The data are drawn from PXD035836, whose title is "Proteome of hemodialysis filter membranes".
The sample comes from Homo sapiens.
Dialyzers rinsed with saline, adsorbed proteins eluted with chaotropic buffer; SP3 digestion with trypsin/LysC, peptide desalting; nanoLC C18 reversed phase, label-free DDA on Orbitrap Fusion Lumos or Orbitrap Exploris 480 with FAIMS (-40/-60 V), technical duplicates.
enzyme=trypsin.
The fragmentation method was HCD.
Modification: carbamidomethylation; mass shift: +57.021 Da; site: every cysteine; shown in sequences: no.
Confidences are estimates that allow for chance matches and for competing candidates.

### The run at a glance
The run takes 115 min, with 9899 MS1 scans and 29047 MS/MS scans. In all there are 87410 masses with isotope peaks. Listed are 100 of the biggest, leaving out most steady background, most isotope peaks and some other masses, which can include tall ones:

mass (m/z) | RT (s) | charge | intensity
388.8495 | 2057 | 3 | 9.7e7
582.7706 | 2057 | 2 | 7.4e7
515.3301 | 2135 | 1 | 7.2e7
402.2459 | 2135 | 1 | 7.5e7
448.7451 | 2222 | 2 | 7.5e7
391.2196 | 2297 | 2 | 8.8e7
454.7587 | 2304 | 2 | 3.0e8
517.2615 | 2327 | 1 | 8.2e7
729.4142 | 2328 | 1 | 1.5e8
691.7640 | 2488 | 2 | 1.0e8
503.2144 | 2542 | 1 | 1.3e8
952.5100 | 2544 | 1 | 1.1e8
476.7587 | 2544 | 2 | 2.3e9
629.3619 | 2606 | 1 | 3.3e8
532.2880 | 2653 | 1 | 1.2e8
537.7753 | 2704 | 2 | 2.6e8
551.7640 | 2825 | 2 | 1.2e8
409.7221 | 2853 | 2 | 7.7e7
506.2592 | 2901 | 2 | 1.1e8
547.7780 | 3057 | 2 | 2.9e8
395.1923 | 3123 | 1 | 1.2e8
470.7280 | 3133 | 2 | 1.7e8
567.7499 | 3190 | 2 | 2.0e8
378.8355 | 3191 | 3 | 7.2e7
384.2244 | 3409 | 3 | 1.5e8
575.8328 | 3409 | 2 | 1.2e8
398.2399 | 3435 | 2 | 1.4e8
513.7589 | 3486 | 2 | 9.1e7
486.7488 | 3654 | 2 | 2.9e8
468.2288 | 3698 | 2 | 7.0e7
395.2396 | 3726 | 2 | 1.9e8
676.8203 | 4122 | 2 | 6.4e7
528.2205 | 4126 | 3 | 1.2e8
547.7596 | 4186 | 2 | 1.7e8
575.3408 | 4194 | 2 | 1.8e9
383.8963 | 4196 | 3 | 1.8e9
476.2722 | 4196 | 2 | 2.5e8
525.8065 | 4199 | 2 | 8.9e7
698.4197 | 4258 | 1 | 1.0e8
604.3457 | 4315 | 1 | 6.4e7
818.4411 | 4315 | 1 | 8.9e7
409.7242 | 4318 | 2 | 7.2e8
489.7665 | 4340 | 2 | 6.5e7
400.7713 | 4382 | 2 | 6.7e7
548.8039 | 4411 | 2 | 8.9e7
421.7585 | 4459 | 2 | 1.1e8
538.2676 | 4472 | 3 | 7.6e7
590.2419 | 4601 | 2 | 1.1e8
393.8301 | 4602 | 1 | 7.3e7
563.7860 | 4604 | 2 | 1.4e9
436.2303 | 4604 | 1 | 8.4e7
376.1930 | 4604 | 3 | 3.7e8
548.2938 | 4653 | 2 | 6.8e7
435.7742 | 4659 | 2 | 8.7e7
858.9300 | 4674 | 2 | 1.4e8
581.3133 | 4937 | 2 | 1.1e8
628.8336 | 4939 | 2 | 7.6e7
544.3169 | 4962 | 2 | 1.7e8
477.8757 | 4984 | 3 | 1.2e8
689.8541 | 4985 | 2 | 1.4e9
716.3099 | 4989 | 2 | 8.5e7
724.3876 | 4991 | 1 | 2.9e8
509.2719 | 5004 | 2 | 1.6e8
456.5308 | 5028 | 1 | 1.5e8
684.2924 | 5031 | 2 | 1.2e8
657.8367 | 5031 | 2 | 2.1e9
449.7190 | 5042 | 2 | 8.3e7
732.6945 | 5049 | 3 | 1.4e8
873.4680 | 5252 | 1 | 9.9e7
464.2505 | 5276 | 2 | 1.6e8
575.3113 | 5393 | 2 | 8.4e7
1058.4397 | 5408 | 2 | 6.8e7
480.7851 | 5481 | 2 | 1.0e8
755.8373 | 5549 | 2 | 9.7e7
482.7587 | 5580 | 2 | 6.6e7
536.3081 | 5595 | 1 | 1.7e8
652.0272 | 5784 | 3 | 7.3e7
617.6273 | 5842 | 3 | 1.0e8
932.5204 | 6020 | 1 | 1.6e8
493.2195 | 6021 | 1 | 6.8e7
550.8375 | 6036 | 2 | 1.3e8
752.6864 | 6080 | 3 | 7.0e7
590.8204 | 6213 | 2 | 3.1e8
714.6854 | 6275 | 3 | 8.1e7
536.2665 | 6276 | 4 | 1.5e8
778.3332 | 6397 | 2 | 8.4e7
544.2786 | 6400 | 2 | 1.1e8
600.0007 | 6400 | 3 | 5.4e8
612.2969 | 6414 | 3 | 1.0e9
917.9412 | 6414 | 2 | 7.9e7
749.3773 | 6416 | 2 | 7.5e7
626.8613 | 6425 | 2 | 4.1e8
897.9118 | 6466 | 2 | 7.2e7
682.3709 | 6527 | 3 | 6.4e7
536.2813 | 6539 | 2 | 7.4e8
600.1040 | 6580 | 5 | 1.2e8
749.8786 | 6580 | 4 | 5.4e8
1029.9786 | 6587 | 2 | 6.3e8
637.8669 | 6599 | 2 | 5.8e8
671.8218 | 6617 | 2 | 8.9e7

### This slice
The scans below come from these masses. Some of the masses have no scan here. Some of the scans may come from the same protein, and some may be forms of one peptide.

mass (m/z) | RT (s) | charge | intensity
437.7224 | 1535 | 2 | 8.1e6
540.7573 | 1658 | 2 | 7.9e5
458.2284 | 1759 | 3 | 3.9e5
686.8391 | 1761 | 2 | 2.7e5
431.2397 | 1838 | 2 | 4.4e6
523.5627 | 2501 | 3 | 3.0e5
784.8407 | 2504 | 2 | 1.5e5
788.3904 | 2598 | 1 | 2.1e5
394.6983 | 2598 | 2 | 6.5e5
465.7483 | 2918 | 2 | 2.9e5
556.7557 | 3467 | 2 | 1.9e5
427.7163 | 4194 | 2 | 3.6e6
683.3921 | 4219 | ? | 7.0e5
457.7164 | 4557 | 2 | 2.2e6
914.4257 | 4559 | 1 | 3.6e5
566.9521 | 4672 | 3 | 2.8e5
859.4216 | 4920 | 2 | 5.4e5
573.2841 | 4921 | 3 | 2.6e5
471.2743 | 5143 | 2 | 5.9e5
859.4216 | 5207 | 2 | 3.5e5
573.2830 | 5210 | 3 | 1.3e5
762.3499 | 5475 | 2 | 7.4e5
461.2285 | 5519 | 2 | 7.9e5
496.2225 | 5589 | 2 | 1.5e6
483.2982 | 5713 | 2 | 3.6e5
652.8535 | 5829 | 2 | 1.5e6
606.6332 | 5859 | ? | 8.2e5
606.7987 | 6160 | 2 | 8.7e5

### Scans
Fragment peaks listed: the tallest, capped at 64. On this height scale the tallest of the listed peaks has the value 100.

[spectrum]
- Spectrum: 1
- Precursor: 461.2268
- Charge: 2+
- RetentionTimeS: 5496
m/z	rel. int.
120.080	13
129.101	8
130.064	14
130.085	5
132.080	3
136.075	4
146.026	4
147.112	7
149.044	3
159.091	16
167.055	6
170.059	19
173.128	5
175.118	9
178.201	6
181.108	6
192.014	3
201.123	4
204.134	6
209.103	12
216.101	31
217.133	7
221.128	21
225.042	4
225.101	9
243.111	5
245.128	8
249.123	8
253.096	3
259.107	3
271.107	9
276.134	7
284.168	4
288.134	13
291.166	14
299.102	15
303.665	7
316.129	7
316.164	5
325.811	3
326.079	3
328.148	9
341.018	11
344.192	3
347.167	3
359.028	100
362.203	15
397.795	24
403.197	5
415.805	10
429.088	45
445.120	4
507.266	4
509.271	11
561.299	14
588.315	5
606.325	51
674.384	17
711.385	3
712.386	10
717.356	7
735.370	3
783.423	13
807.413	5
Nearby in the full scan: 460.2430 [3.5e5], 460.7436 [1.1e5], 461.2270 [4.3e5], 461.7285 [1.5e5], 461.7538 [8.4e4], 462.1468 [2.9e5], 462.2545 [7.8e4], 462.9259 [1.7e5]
Assignments:
mz,ion
120.08,immonium F
129.10,y1-18
130.09,y1-17
147.11,y1
159.09,immonium W
204.13,y2
288.13,a2
291.17,y3
303.67,y6(2+)
316.13,b2
316.16,int. PFA
344.19,y4-18
362.20,y4
403.20,int. PFAS
509.27,y5
588.32,y6-18
606.33,y6
717.36,y7-18
735.37,y7
Candidate peptides:
  WEPFASGK 99%

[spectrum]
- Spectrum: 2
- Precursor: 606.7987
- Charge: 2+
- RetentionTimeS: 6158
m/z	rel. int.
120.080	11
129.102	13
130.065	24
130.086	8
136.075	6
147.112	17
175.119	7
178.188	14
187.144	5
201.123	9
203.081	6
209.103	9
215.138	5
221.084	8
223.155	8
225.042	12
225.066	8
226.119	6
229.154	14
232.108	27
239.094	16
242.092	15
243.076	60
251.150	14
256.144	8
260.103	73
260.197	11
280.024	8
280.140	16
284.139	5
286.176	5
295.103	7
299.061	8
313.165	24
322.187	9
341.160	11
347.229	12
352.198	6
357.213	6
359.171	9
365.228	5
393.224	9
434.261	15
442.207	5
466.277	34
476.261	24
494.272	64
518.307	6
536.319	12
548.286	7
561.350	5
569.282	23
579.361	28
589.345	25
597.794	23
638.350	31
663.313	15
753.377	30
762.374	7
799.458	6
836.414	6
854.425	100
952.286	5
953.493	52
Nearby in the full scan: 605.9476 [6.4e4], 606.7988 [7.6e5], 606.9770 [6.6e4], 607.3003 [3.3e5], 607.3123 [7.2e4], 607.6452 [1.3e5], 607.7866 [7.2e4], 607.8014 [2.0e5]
Assignments:
mz,ion
120.08,immonium F
129.10,y1-18
130.09,y1-17
147.11,y1
201.12,int. VT
232.11,a2
242.09,b2-18
260.10,b2
260.20,y2
341.16,b3-18
347.23,y3
359.17,b3
434.26,y4
442.21,b4-18
569.28,y10-18(2+)
597.79,parent-18(2+)
638.35,y6
753.38,y7
836.41,y8-18
854.43,y8
953.49,y9
Candidate peptides:
  GW[+15.9949]VTDGFSSLK 75%
  anything else 25%

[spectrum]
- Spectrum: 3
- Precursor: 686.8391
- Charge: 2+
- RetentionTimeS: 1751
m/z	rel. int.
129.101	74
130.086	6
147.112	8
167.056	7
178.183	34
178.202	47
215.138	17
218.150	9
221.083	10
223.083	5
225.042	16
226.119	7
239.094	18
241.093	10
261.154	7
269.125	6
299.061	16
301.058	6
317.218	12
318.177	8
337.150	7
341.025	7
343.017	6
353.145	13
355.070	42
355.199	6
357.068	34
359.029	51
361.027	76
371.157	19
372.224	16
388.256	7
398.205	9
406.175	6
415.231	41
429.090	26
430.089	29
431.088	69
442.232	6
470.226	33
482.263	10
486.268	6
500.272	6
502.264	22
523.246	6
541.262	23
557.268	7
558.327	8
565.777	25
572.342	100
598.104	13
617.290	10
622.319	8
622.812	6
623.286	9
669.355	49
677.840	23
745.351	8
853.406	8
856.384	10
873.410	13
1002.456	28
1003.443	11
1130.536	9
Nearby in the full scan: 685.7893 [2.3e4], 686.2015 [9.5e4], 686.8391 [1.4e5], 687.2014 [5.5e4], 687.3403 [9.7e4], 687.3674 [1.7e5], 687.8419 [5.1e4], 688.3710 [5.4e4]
Assignments:
mz,ion
129.10,y1-18
130.09,y1-17
147.11,y1
215.14,a2
261.15,y2
269.13,int. PGN
318.18,y3
398.21,y4-17
415.23,y4
482.26,b4-18
500.27,b4
502.26,y5
557.27,y10-17(2+)
565.78,y10(2+)
617.29,y6
622.32,y11(2+)
677.84,parent-18(2+)
745.35,y7
853.41,b7-18
856.38,y8-17
873.41,y8
1002.46,y9
1130.54,y10
Candidate peptides:
  ELKEQQDSPGNK 99%

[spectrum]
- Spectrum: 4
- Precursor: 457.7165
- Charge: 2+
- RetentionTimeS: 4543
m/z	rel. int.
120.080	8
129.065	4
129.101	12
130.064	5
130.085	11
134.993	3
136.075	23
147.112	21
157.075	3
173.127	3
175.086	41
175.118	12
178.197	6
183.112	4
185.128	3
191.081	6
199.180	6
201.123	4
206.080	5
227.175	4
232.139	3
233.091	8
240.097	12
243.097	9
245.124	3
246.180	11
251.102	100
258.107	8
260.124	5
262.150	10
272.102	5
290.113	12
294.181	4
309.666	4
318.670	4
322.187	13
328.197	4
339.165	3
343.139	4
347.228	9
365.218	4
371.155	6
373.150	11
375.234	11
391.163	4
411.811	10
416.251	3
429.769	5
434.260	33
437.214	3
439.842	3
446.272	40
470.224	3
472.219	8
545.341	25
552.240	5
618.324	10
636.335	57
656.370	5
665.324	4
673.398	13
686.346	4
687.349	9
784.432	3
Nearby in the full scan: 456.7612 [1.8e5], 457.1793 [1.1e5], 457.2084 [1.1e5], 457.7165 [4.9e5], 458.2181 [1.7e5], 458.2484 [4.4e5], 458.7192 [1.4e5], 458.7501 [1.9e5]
Assignments:
mz,ion
129.10,y1-18
130.09,y1-17
136.08,immonium Y
147.11,y1
173.13,int. TV-28
183.11,int. TV-18
201.12,int. TV
246.18,y2
251.10,a2
272.10,int. W[+15.9949]S-18
290.11,int. W[+15.9949]S
309.67,y5-18(2+)
318.67,y5(2+)
347.23,y3
373.15,int. W[+15.9949]ST-18
391.16,int. W[+15.9949]ST
416.25,y4-18
434.26,y4
618.32,y5-18
636.34,y5
Candidate peptides:
  DYW[+15.9949]STVK 90%

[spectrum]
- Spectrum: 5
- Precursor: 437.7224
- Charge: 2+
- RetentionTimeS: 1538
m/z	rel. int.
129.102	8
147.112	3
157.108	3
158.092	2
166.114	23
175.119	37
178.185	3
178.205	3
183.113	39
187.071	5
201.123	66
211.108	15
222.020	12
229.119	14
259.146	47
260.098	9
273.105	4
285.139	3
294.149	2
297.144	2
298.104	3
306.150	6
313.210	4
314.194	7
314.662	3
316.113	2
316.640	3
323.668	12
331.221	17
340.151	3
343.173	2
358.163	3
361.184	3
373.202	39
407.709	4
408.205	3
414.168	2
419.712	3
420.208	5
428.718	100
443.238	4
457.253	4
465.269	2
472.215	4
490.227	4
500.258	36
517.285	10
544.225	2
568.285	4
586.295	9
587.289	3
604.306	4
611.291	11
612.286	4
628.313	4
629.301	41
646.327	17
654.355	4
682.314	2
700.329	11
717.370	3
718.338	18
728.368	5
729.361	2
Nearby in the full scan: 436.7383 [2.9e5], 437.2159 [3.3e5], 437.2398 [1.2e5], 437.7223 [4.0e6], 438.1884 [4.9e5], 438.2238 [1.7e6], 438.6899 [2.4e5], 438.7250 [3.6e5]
Assignments:
mz,ion
157.11,y1-18
158.09,y1-17
175.12,y1
187.07,int. EG
201.12,a2
211.11,b2-18
229.12,b2
259.15,y4(2+)
298.10,int. EGE-18
313.21,y2-18
314.19,y2-17
314.66,y5-18(2+)
316.11,int. EGE
323.67,y5(2+)
331.22,y2
340.15,b3-18
343.17,int. GER
358.16,b3
373.20,y6(2+)
428.72,parent-18(2+)
443.24,y3-17
472.22,int. EGER
500.26,y4-17
517.29,y4
544.23,b5
628.31,y5-18
629.30,y5-17
646.33,y5
682.31,b6-18
700.33,b6
728.37,y6-17
Candidate peptides:
  EVEGERR 99%

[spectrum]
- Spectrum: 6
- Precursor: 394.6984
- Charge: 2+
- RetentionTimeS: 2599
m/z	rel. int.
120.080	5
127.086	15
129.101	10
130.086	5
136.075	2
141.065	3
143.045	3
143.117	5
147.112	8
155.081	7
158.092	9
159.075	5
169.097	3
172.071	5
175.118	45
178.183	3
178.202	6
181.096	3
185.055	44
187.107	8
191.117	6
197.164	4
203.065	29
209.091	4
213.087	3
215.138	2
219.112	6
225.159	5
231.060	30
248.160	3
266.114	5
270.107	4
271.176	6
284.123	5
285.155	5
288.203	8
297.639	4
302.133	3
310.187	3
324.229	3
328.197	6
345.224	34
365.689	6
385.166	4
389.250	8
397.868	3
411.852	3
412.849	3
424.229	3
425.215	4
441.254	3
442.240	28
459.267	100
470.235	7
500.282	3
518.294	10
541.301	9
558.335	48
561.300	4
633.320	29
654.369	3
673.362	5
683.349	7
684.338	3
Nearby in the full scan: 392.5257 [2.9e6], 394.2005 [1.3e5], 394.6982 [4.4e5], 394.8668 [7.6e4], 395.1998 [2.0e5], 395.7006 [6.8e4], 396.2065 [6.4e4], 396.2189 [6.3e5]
Assignments:
mz,ion
158.09,y1-17
172.07,int. NG
175.12,y1
203.07,a2
231.06,b2
271.18,y2-17
285.16,int. NGI
288.20,y2
302.13,a3
328.20,y3-17
345.22,y3
441.25,y4-18
442.24,y4-17
459.27,y4
558.34,y5
673.36,y6
Candidate peptides:
  DDVNGIR 99%

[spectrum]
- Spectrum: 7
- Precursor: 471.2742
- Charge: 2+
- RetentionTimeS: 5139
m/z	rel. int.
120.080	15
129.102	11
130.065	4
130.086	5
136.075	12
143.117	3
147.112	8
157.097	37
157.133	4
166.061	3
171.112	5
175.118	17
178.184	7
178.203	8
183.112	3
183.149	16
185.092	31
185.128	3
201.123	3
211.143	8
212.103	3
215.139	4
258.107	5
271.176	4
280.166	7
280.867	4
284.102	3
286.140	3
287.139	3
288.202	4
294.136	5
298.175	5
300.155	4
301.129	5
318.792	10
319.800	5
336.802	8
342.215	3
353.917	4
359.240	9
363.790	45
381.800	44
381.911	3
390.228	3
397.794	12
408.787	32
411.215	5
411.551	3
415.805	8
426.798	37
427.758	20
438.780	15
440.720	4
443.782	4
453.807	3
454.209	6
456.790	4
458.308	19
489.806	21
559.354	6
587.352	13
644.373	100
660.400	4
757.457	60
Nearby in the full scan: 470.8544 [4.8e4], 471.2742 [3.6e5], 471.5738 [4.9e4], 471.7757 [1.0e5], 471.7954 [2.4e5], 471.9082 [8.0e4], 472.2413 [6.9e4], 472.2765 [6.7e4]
Assignments:
mz,ion
143.12,int. LG-28
157.10,a2
157.13,int. AI-28
171.11,int. LG
175.12,y1
183.15,int. PL-28
185.09,b2
185.13,int. AI
211.14,int. PL
271.18,y2-17
280.17,b3-18
286.14,int. GEV
288.20,y2
298.18,b3
300.16,int. LGE
342.22,y3-17
359.24,y3
427.76,y8(2+)
458.31,y4
587.35,y5
644.37,y6
757.46,y7
Candidate peptides:
  SPLGEVAIR 99%

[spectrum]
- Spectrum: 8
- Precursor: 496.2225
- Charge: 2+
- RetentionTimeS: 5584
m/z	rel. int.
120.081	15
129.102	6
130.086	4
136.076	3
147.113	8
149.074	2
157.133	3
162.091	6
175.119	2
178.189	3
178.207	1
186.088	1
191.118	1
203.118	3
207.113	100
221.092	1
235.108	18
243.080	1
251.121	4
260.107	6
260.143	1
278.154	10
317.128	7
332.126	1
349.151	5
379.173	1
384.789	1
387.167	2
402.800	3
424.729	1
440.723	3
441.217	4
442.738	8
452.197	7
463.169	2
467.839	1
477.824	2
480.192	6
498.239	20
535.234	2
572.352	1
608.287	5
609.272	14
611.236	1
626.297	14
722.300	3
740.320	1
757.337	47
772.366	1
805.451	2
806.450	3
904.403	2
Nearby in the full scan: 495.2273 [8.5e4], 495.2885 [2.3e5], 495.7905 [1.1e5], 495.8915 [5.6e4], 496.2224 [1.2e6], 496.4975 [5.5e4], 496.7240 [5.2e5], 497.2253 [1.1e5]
Assignments:
mz,ion
120.08,immonium F
129.10,y1-18
130.09,y1-17
136.08,immonium Y
147.11,y1
186.09,int. QG
207.11,a2
221.09,int. GY
235.11,b2
260.11,int. MQ
260.14,y2-18
278.15,y2
317.13,int. MQG
349.15,int. QGY
379.17,y6(2+)
441.22,y3
480.19,int. MQGY
498.24,y4
609.27,y5-17
626.30,y5
757.34,y6
904.40,y7
Candidate peptides:
  SFMQGYMK 99%

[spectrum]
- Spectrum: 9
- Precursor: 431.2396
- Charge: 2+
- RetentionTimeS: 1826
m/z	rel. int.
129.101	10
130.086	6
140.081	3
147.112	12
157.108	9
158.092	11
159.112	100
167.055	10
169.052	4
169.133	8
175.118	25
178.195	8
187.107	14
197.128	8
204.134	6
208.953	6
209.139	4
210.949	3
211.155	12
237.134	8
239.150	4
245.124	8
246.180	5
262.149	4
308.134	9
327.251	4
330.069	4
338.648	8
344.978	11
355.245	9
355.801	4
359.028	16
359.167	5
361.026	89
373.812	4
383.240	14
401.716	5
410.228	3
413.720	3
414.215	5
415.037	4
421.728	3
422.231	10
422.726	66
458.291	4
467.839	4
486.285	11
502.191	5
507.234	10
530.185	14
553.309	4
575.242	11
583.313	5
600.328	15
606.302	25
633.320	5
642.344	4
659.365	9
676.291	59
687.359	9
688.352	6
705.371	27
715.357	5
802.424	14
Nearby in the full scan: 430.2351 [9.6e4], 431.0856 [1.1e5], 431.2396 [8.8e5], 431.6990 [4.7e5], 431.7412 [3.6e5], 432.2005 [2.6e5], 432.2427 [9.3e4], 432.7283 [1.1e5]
Assignments:
mz,ion
157.11,y1-18
158.09,y1-17
175.12,y1
239.15,b2-17
245.12,y2-17
262.15,y2
327.25,a3
355.25,b3
359.17,y3-17
422.23,parent-18(2+)
422.73,parent-17(2+)
458.29,a4
486.29,b4
507.23,y4
600.33,b5
606.30,y5
659.37,a6
687.36,b6
705.37,y6
Candidate peptides:
  RVVMNSR 99%

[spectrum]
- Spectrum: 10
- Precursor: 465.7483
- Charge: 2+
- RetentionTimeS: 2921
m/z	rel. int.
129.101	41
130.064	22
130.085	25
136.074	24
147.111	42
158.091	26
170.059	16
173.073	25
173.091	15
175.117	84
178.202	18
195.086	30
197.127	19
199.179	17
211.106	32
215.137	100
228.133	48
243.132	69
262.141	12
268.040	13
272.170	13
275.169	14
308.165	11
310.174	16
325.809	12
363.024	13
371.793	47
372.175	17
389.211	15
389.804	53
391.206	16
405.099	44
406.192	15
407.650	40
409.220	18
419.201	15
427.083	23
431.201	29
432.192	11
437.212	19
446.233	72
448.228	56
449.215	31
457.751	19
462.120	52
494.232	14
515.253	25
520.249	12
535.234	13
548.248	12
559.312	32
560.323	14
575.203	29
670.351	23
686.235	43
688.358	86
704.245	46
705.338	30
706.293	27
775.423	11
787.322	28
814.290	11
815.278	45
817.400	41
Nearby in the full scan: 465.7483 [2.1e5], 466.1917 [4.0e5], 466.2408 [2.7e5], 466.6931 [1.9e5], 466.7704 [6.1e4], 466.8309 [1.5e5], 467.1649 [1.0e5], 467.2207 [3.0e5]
Assignments:
mz,ion
129.10,y1-18
130.09,y1-17
147.11,y1
215.14,a2
228.13,int. IGG
243.13,b2
275.17,y2
372.18,b3
389.21,y4
446.23,y5
559.31,y6
670.35,y7-18
688.36,y7
817.40,y8
Candidate peptides:
  LEEIGGGQK 99%

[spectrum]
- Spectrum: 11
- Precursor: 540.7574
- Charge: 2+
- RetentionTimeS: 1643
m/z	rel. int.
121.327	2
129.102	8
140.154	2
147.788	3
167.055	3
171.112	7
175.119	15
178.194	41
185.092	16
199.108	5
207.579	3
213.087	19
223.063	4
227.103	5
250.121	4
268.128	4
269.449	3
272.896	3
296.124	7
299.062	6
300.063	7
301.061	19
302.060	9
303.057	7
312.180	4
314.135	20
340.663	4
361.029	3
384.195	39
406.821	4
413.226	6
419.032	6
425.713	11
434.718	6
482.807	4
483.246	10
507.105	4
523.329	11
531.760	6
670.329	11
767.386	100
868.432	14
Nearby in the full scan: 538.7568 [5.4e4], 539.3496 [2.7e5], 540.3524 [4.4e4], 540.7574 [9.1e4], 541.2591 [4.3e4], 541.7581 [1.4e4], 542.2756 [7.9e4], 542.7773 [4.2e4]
Assignments:
mz,ion
171.11,int. PT-28
175.12,y1
185.09,a2
199.11,int. PT
213.09,b2
227.10,int. PE
296.12,b3-18
312.18,y2
314.14,b3
384.20,y6(2+)
413.23,y3
425.71,y7-18(2+)
434.72,y7(2+)
483.25,y8(2+)
531.76,parent-18(2+)
670.33,y5
767.39,y6
868.43,y7
Candidate peptides:
  DPTPEQTHR 99%

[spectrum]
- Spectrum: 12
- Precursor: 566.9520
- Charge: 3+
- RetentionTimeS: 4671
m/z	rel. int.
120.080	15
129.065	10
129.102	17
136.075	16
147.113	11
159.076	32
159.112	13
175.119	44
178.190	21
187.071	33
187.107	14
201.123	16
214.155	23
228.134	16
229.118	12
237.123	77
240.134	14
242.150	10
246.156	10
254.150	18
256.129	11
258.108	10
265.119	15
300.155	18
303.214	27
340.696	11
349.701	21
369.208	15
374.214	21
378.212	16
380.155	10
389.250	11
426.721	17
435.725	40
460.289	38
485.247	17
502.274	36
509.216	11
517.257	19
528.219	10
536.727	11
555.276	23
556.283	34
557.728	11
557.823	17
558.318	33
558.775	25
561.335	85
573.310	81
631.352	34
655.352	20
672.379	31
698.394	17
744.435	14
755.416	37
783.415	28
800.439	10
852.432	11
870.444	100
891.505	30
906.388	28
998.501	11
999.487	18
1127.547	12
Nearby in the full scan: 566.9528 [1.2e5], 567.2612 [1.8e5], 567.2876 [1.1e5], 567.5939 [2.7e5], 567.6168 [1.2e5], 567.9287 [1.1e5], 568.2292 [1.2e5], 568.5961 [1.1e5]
Assignments:
mz,ion
159.08,a2
175.12,y1
187.07,b2
201.12,int. LS
228.13,int. VQ
246.16,y2
256.13,int. SS[-18.0106]V
258.11,int. QE
300.16,b3
374.21,y3
435.73,y8-17(2+)
485.25,y4-17
502.27,y4
555.28,b6
556.28,y5-17
573.31,y5
655.35,y6-17
672.38,y6
783.42,y7-17
800.44,y7
870.44,y8-17
998.50,y9-18
999.49,y9-17
1127.55,y10-17
Candidate peptides:
  DALSS[-18.0106]VQESQVAQQAR 30%
  DALS[-18.0106]SVQESQVAQQAR 30%
  DALSSVQES[-18.0106]QVAQQAR 25%
  anything else 15%

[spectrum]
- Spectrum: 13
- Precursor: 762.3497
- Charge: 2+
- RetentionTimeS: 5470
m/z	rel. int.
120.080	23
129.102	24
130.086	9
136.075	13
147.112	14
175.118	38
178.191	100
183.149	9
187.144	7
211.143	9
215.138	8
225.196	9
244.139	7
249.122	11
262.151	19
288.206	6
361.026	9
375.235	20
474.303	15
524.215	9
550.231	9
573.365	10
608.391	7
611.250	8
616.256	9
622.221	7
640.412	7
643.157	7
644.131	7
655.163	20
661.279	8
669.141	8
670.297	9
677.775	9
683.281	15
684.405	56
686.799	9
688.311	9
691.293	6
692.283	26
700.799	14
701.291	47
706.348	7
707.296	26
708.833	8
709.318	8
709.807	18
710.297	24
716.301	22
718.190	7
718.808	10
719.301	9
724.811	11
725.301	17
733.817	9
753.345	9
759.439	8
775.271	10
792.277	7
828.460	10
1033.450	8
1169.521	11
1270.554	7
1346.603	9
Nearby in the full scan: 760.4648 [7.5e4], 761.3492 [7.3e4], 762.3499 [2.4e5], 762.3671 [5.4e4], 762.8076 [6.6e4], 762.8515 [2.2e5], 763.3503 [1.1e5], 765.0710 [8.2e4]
Assignments: -
Candidate peptides: no peptide assigned

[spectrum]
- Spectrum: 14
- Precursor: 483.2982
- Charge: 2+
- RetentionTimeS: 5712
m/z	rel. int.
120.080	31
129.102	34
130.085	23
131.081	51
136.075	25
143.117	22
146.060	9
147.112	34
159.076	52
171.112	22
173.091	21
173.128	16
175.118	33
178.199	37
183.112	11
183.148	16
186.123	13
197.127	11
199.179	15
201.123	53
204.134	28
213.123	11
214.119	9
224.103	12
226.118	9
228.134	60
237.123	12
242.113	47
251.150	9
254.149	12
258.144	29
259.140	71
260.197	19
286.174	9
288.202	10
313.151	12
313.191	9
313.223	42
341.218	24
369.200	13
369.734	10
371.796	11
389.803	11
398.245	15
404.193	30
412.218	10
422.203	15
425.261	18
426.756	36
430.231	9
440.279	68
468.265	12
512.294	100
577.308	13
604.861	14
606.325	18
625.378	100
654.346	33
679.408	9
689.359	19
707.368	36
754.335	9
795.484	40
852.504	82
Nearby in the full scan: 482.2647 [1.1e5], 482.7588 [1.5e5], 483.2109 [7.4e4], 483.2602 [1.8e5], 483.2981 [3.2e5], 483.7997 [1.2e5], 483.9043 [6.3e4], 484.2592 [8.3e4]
Assignments:
mz,ion
143.12,a2
171.11,b2
175.12,y1
228.13,b3
288.20,y2
313.19,y5(2+)
313.22,a4
341.22,b4
369.73,y6(2+)
398.25,y7(2+)
425.26,y3
426.76,y8(2+)
512.29,y4
625.38,y5
795.48,y7
852.50,y8
Candidate peptides:
  LGGLLSHLR 99%

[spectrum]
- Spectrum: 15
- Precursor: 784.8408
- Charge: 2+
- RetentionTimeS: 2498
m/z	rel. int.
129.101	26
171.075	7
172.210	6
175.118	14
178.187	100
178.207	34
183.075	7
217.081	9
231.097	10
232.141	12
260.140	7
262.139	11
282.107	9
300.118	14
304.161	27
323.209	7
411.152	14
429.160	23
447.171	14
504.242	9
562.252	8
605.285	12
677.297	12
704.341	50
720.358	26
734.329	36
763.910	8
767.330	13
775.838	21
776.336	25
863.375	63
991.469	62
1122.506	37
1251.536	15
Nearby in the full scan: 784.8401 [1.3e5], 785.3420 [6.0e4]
Assignments:
mz,ion
175.12,y1
217.08,b2
231.10,int. TE
260.14,int. MK
300.12,b3-18
304.16,y2
429.16,b4-18
447.17,b4
504.24,y4
605.29,y5
734.33,y6
775.84,parent-18(2+)
776.34,parent-17(2+)
863.38,y7
991.47,y8
1122.51,y9
1251.54,y10
Candidate peptides:
  ESTEMKEETAEER 99%

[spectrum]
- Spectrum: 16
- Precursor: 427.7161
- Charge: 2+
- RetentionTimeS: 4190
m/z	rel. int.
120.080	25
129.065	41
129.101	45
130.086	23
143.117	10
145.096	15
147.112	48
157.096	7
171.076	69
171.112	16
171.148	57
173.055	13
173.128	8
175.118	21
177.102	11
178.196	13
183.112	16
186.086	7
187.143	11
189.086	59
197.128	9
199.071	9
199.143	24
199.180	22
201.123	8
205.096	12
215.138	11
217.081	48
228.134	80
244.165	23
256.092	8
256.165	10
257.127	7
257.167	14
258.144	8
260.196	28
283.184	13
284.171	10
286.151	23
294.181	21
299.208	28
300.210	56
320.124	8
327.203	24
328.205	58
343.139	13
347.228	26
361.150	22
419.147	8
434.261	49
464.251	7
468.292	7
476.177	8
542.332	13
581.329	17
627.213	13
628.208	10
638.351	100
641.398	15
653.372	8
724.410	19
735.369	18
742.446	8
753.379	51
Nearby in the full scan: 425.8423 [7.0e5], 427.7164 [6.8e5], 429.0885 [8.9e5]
Assignments:
mz,ion
120.08,immonium F
129.10,y1-18
130.09,y1-17
147.11,y1
189.09,a2
199.07,b2-18
217.08,b2
256.09,b3-18
260.20,y2
320.12,int. DGF
347.23,y3
434.26,y4
581.33,y5
638.35,y6
735.37,y7-18
753.38,y7
Candidate peptides:
  TDGFSSLK 99%

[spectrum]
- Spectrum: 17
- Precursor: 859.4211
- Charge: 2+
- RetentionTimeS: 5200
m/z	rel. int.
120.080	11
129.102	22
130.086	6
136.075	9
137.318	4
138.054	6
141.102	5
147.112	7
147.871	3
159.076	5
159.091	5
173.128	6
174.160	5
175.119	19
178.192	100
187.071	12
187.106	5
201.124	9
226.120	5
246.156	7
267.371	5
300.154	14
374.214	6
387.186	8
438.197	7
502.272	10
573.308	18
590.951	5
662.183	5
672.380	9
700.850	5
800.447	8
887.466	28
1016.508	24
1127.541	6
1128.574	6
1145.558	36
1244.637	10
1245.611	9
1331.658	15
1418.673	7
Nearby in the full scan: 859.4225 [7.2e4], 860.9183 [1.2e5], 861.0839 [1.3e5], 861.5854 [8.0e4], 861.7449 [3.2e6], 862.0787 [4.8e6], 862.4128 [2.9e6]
Assignments:
mz,ion
159.08,a2
173.13,int. LS-28
175.12,y1
187.07,b2
187.11,int. SV
201.12,int. LS
246.16,y2
300.15,b3
374.21,y3
387.19,b4
502.27,y4
573.31,y5
672.38,y6
700.85,y13-18(2+)
800.45,y7
887.47,y8
1016.51,y9
1145.56,y10
1244.64,y11
1331.66,y12
1418.67,y13
Candidate peptides:
  DALSSVQ[+0.9840]ESQVAQQAR 99%

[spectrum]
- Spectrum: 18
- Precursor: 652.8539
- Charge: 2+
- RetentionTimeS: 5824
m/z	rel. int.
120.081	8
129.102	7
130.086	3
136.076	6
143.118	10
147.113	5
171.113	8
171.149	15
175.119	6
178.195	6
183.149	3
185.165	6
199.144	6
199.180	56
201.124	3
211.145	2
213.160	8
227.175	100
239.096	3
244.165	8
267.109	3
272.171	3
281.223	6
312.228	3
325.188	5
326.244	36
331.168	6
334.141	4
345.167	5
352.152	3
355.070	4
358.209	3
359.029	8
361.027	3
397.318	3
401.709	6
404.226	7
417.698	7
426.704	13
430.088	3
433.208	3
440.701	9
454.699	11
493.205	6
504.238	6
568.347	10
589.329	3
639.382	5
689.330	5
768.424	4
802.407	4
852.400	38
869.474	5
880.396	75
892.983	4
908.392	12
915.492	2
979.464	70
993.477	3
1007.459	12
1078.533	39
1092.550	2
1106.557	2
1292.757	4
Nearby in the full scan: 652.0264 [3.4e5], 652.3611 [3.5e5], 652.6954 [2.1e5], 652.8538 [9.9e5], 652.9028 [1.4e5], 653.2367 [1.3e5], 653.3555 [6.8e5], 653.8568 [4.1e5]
Assignments: -
Candidate peptides: not identified
A peptide near this m/z would explain some peaks: VAPEEHPVLLTEAPLNPK [z=3] - y1 147.11, b2 171.11, y2 244.17, y3 358.21, y5 568.35, y6 639.38, y7 768.42, y8 869.47

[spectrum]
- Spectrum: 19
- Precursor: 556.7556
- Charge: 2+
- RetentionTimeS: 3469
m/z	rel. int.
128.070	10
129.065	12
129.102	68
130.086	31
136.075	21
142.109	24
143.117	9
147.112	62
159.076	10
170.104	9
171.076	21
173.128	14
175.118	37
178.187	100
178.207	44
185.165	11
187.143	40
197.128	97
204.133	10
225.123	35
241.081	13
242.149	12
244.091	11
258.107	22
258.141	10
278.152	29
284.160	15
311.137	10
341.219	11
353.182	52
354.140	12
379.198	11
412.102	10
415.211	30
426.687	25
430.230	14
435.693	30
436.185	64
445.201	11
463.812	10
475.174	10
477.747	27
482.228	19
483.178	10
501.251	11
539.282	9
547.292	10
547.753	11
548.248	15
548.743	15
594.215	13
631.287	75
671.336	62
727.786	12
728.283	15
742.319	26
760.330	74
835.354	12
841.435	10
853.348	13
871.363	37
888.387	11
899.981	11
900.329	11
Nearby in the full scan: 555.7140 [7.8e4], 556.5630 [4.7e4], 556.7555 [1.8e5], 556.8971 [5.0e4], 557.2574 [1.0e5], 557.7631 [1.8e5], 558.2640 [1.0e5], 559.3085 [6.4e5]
Assignments:
mz,ion
129.10,y1-18
130.09,y1-17
147.11,y1
197.13,a2
225.12,b2
242.15,int. IQ
258.11,int. QE
278.15,y2
353.18,b3
354.14,int. SEH
415.21,y3
435.69,y7-18(2+)
436.19,y7-17(2+)
482.23,b4
547.75,parent-18(2+)
548.25,parent-17(2+)
631.29,y5
742.32,y6-18
760.33,y6
835.35,b7
871.36,y7-17
888.39,y7
Candidate peptides:
  [-17.0265]-QIQESEHMK 99%

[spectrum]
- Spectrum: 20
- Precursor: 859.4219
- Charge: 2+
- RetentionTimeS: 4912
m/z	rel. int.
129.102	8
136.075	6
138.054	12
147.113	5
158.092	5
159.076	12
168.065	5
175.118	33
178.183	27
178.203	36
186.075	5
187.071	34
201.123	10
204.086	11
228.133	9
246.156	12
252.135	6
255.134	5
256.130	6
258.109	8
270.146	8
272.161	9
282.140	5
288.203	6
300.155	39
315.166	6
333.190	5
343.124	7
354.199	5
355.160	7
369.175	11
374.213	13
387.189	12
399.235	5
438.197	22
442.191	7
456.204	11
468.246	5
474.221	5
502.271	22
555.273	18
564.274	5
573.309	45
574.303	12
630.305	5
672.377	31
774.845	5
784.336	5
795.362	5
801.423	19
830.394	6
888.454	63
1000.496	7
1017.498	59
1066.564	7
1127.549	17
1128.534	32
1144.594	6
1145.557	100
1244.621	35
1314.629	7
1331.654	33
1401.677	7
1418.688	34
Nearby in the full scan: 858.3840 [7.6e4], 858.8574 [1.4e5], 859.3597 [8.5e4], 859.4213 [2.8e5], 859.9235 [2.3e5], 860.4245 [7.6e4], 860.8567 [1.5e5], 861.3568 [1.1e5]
The same precursor as scan 17, but 5 min earlier. A modification may sit on another residue here, which would move the fragments between the two sites. The peaks in common include scan 17's y3, y4, y5, y6, y10, y11, y12 and y13.
Assignments:
mz,ion
158.09,y1-17
159.08,a2
175.12,y1
187.07,b2
201.12,int. LS
228.13,int. VQ
246.16,y2
258.11,int. QE
272.16,a3
282.14,b3-18
300.16,b3
315.17,int. SVQ
369.18,b4-18
374.21,y3
387.19,b4
456.20,b5-18
474.22,b5
502.27,y4
555.27,b6-18
564.27,y10-18(2+)
573.31,y5
672.38,y6
801.42,y7
830.39,b8
888.45,y8
1017.50,y9
1127.55,y10-18
1128.53,y10-17
1145.56,y10
1244.62,y11
1314.63,y12-17
1331.65,y12
1401.68,y13-17
1418.69,y13
Candidate peptides:
  DALSSVQESQ[+0.9840]VAQQAR 99%

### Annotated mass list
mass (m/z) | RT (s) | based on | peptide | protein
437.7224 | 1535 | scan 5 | EVEGERR | TPM3 (or a close relative)
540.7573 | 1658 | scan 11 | DPTPEQTHR | SERPINF2
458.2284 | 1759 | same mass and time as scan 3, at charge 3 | ELKEQQDSPGNK | SERPINF2
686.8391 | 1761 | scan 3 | ELKEQQDSPGNK | SERPINF2
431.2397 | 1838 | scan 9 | RVVMNSR | CLC (or a close relative)
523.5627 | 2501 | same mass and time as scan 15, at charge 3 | ESTEMKEETAEER | RNF123
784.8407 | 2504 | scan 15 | ESTEMKEETAEER | RNF123
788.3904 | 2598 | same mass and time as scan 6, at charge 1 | DDVNGIR | MMP9
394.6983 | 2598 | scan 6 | DDVNGIR | MMP9
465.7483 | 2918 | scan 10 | LEEIGGGQK | LCP1
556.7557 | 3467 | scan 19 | [-17.0265]-QIQESEHMK | MYLK
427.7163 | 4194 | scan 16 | TDGFSSLK | APOC3
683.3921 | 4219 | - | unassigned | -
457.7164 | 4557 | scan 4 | DYW[+15.9949]STVK | APOC3
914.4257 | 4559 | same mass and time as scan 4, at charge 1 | DYW[+15.9949]STVK | APOC3
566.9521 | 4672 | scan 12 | DALSS[-18.0106]VQESQVAQQAR (site uncertain) | APOC3
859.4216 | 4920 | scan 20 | DALSSVQESQ[+0.9840]VAQQAR | APOC3
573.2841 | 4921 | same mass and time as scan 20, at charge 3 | DALSSVQESQ[+0.9840]VAQQAR | APOC3
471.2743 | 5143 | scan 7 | SPLGEVAIR | CPNE3
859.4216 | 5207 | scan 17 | DALSSVQ[+0.9840]ESQVAQQAR | APOC3
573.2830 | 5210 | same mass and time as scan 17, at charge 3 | DALSSVQ[+0.9840]ESQVAQQAR | APOC3
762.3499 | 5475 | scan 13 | unassigned | -
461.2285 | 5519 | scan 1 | WEPFASGK | TTR
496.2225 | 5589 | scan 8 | SFMQGYMK | APOC3
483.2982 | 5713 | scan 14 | LGGLLSHLR | RNF123
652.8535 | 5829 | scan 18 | unassigned | -
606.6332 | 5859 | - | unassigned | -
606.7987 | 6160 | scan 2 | GW[+15.9949]VTDGFSSLK (uncertain) | APOC3, if the peptide is right

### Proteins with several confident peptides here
- Scans 3 and 11: 2 peptides of Alpha-2-antiplasmin (SERPINF2, P08697). These scans cover residues 73-81 and 443-454 of its 491 residues.
- Scans 4, 8, 12, 16, 17 and 20: 4 peptides of Apolipoprotein C-III (APOC3, P02656). These scans cover residues 30-37, 45-60 and 64-78 of its 99 residues. Scan 2 may belong here too.
- Scans 14 and 15: 2 peptides of E3 ubiquitin-protein ligase RNF123 (RNF123, Q5XPI4). These scans cover residues 468-480 and 605-613 of its 1314 residues.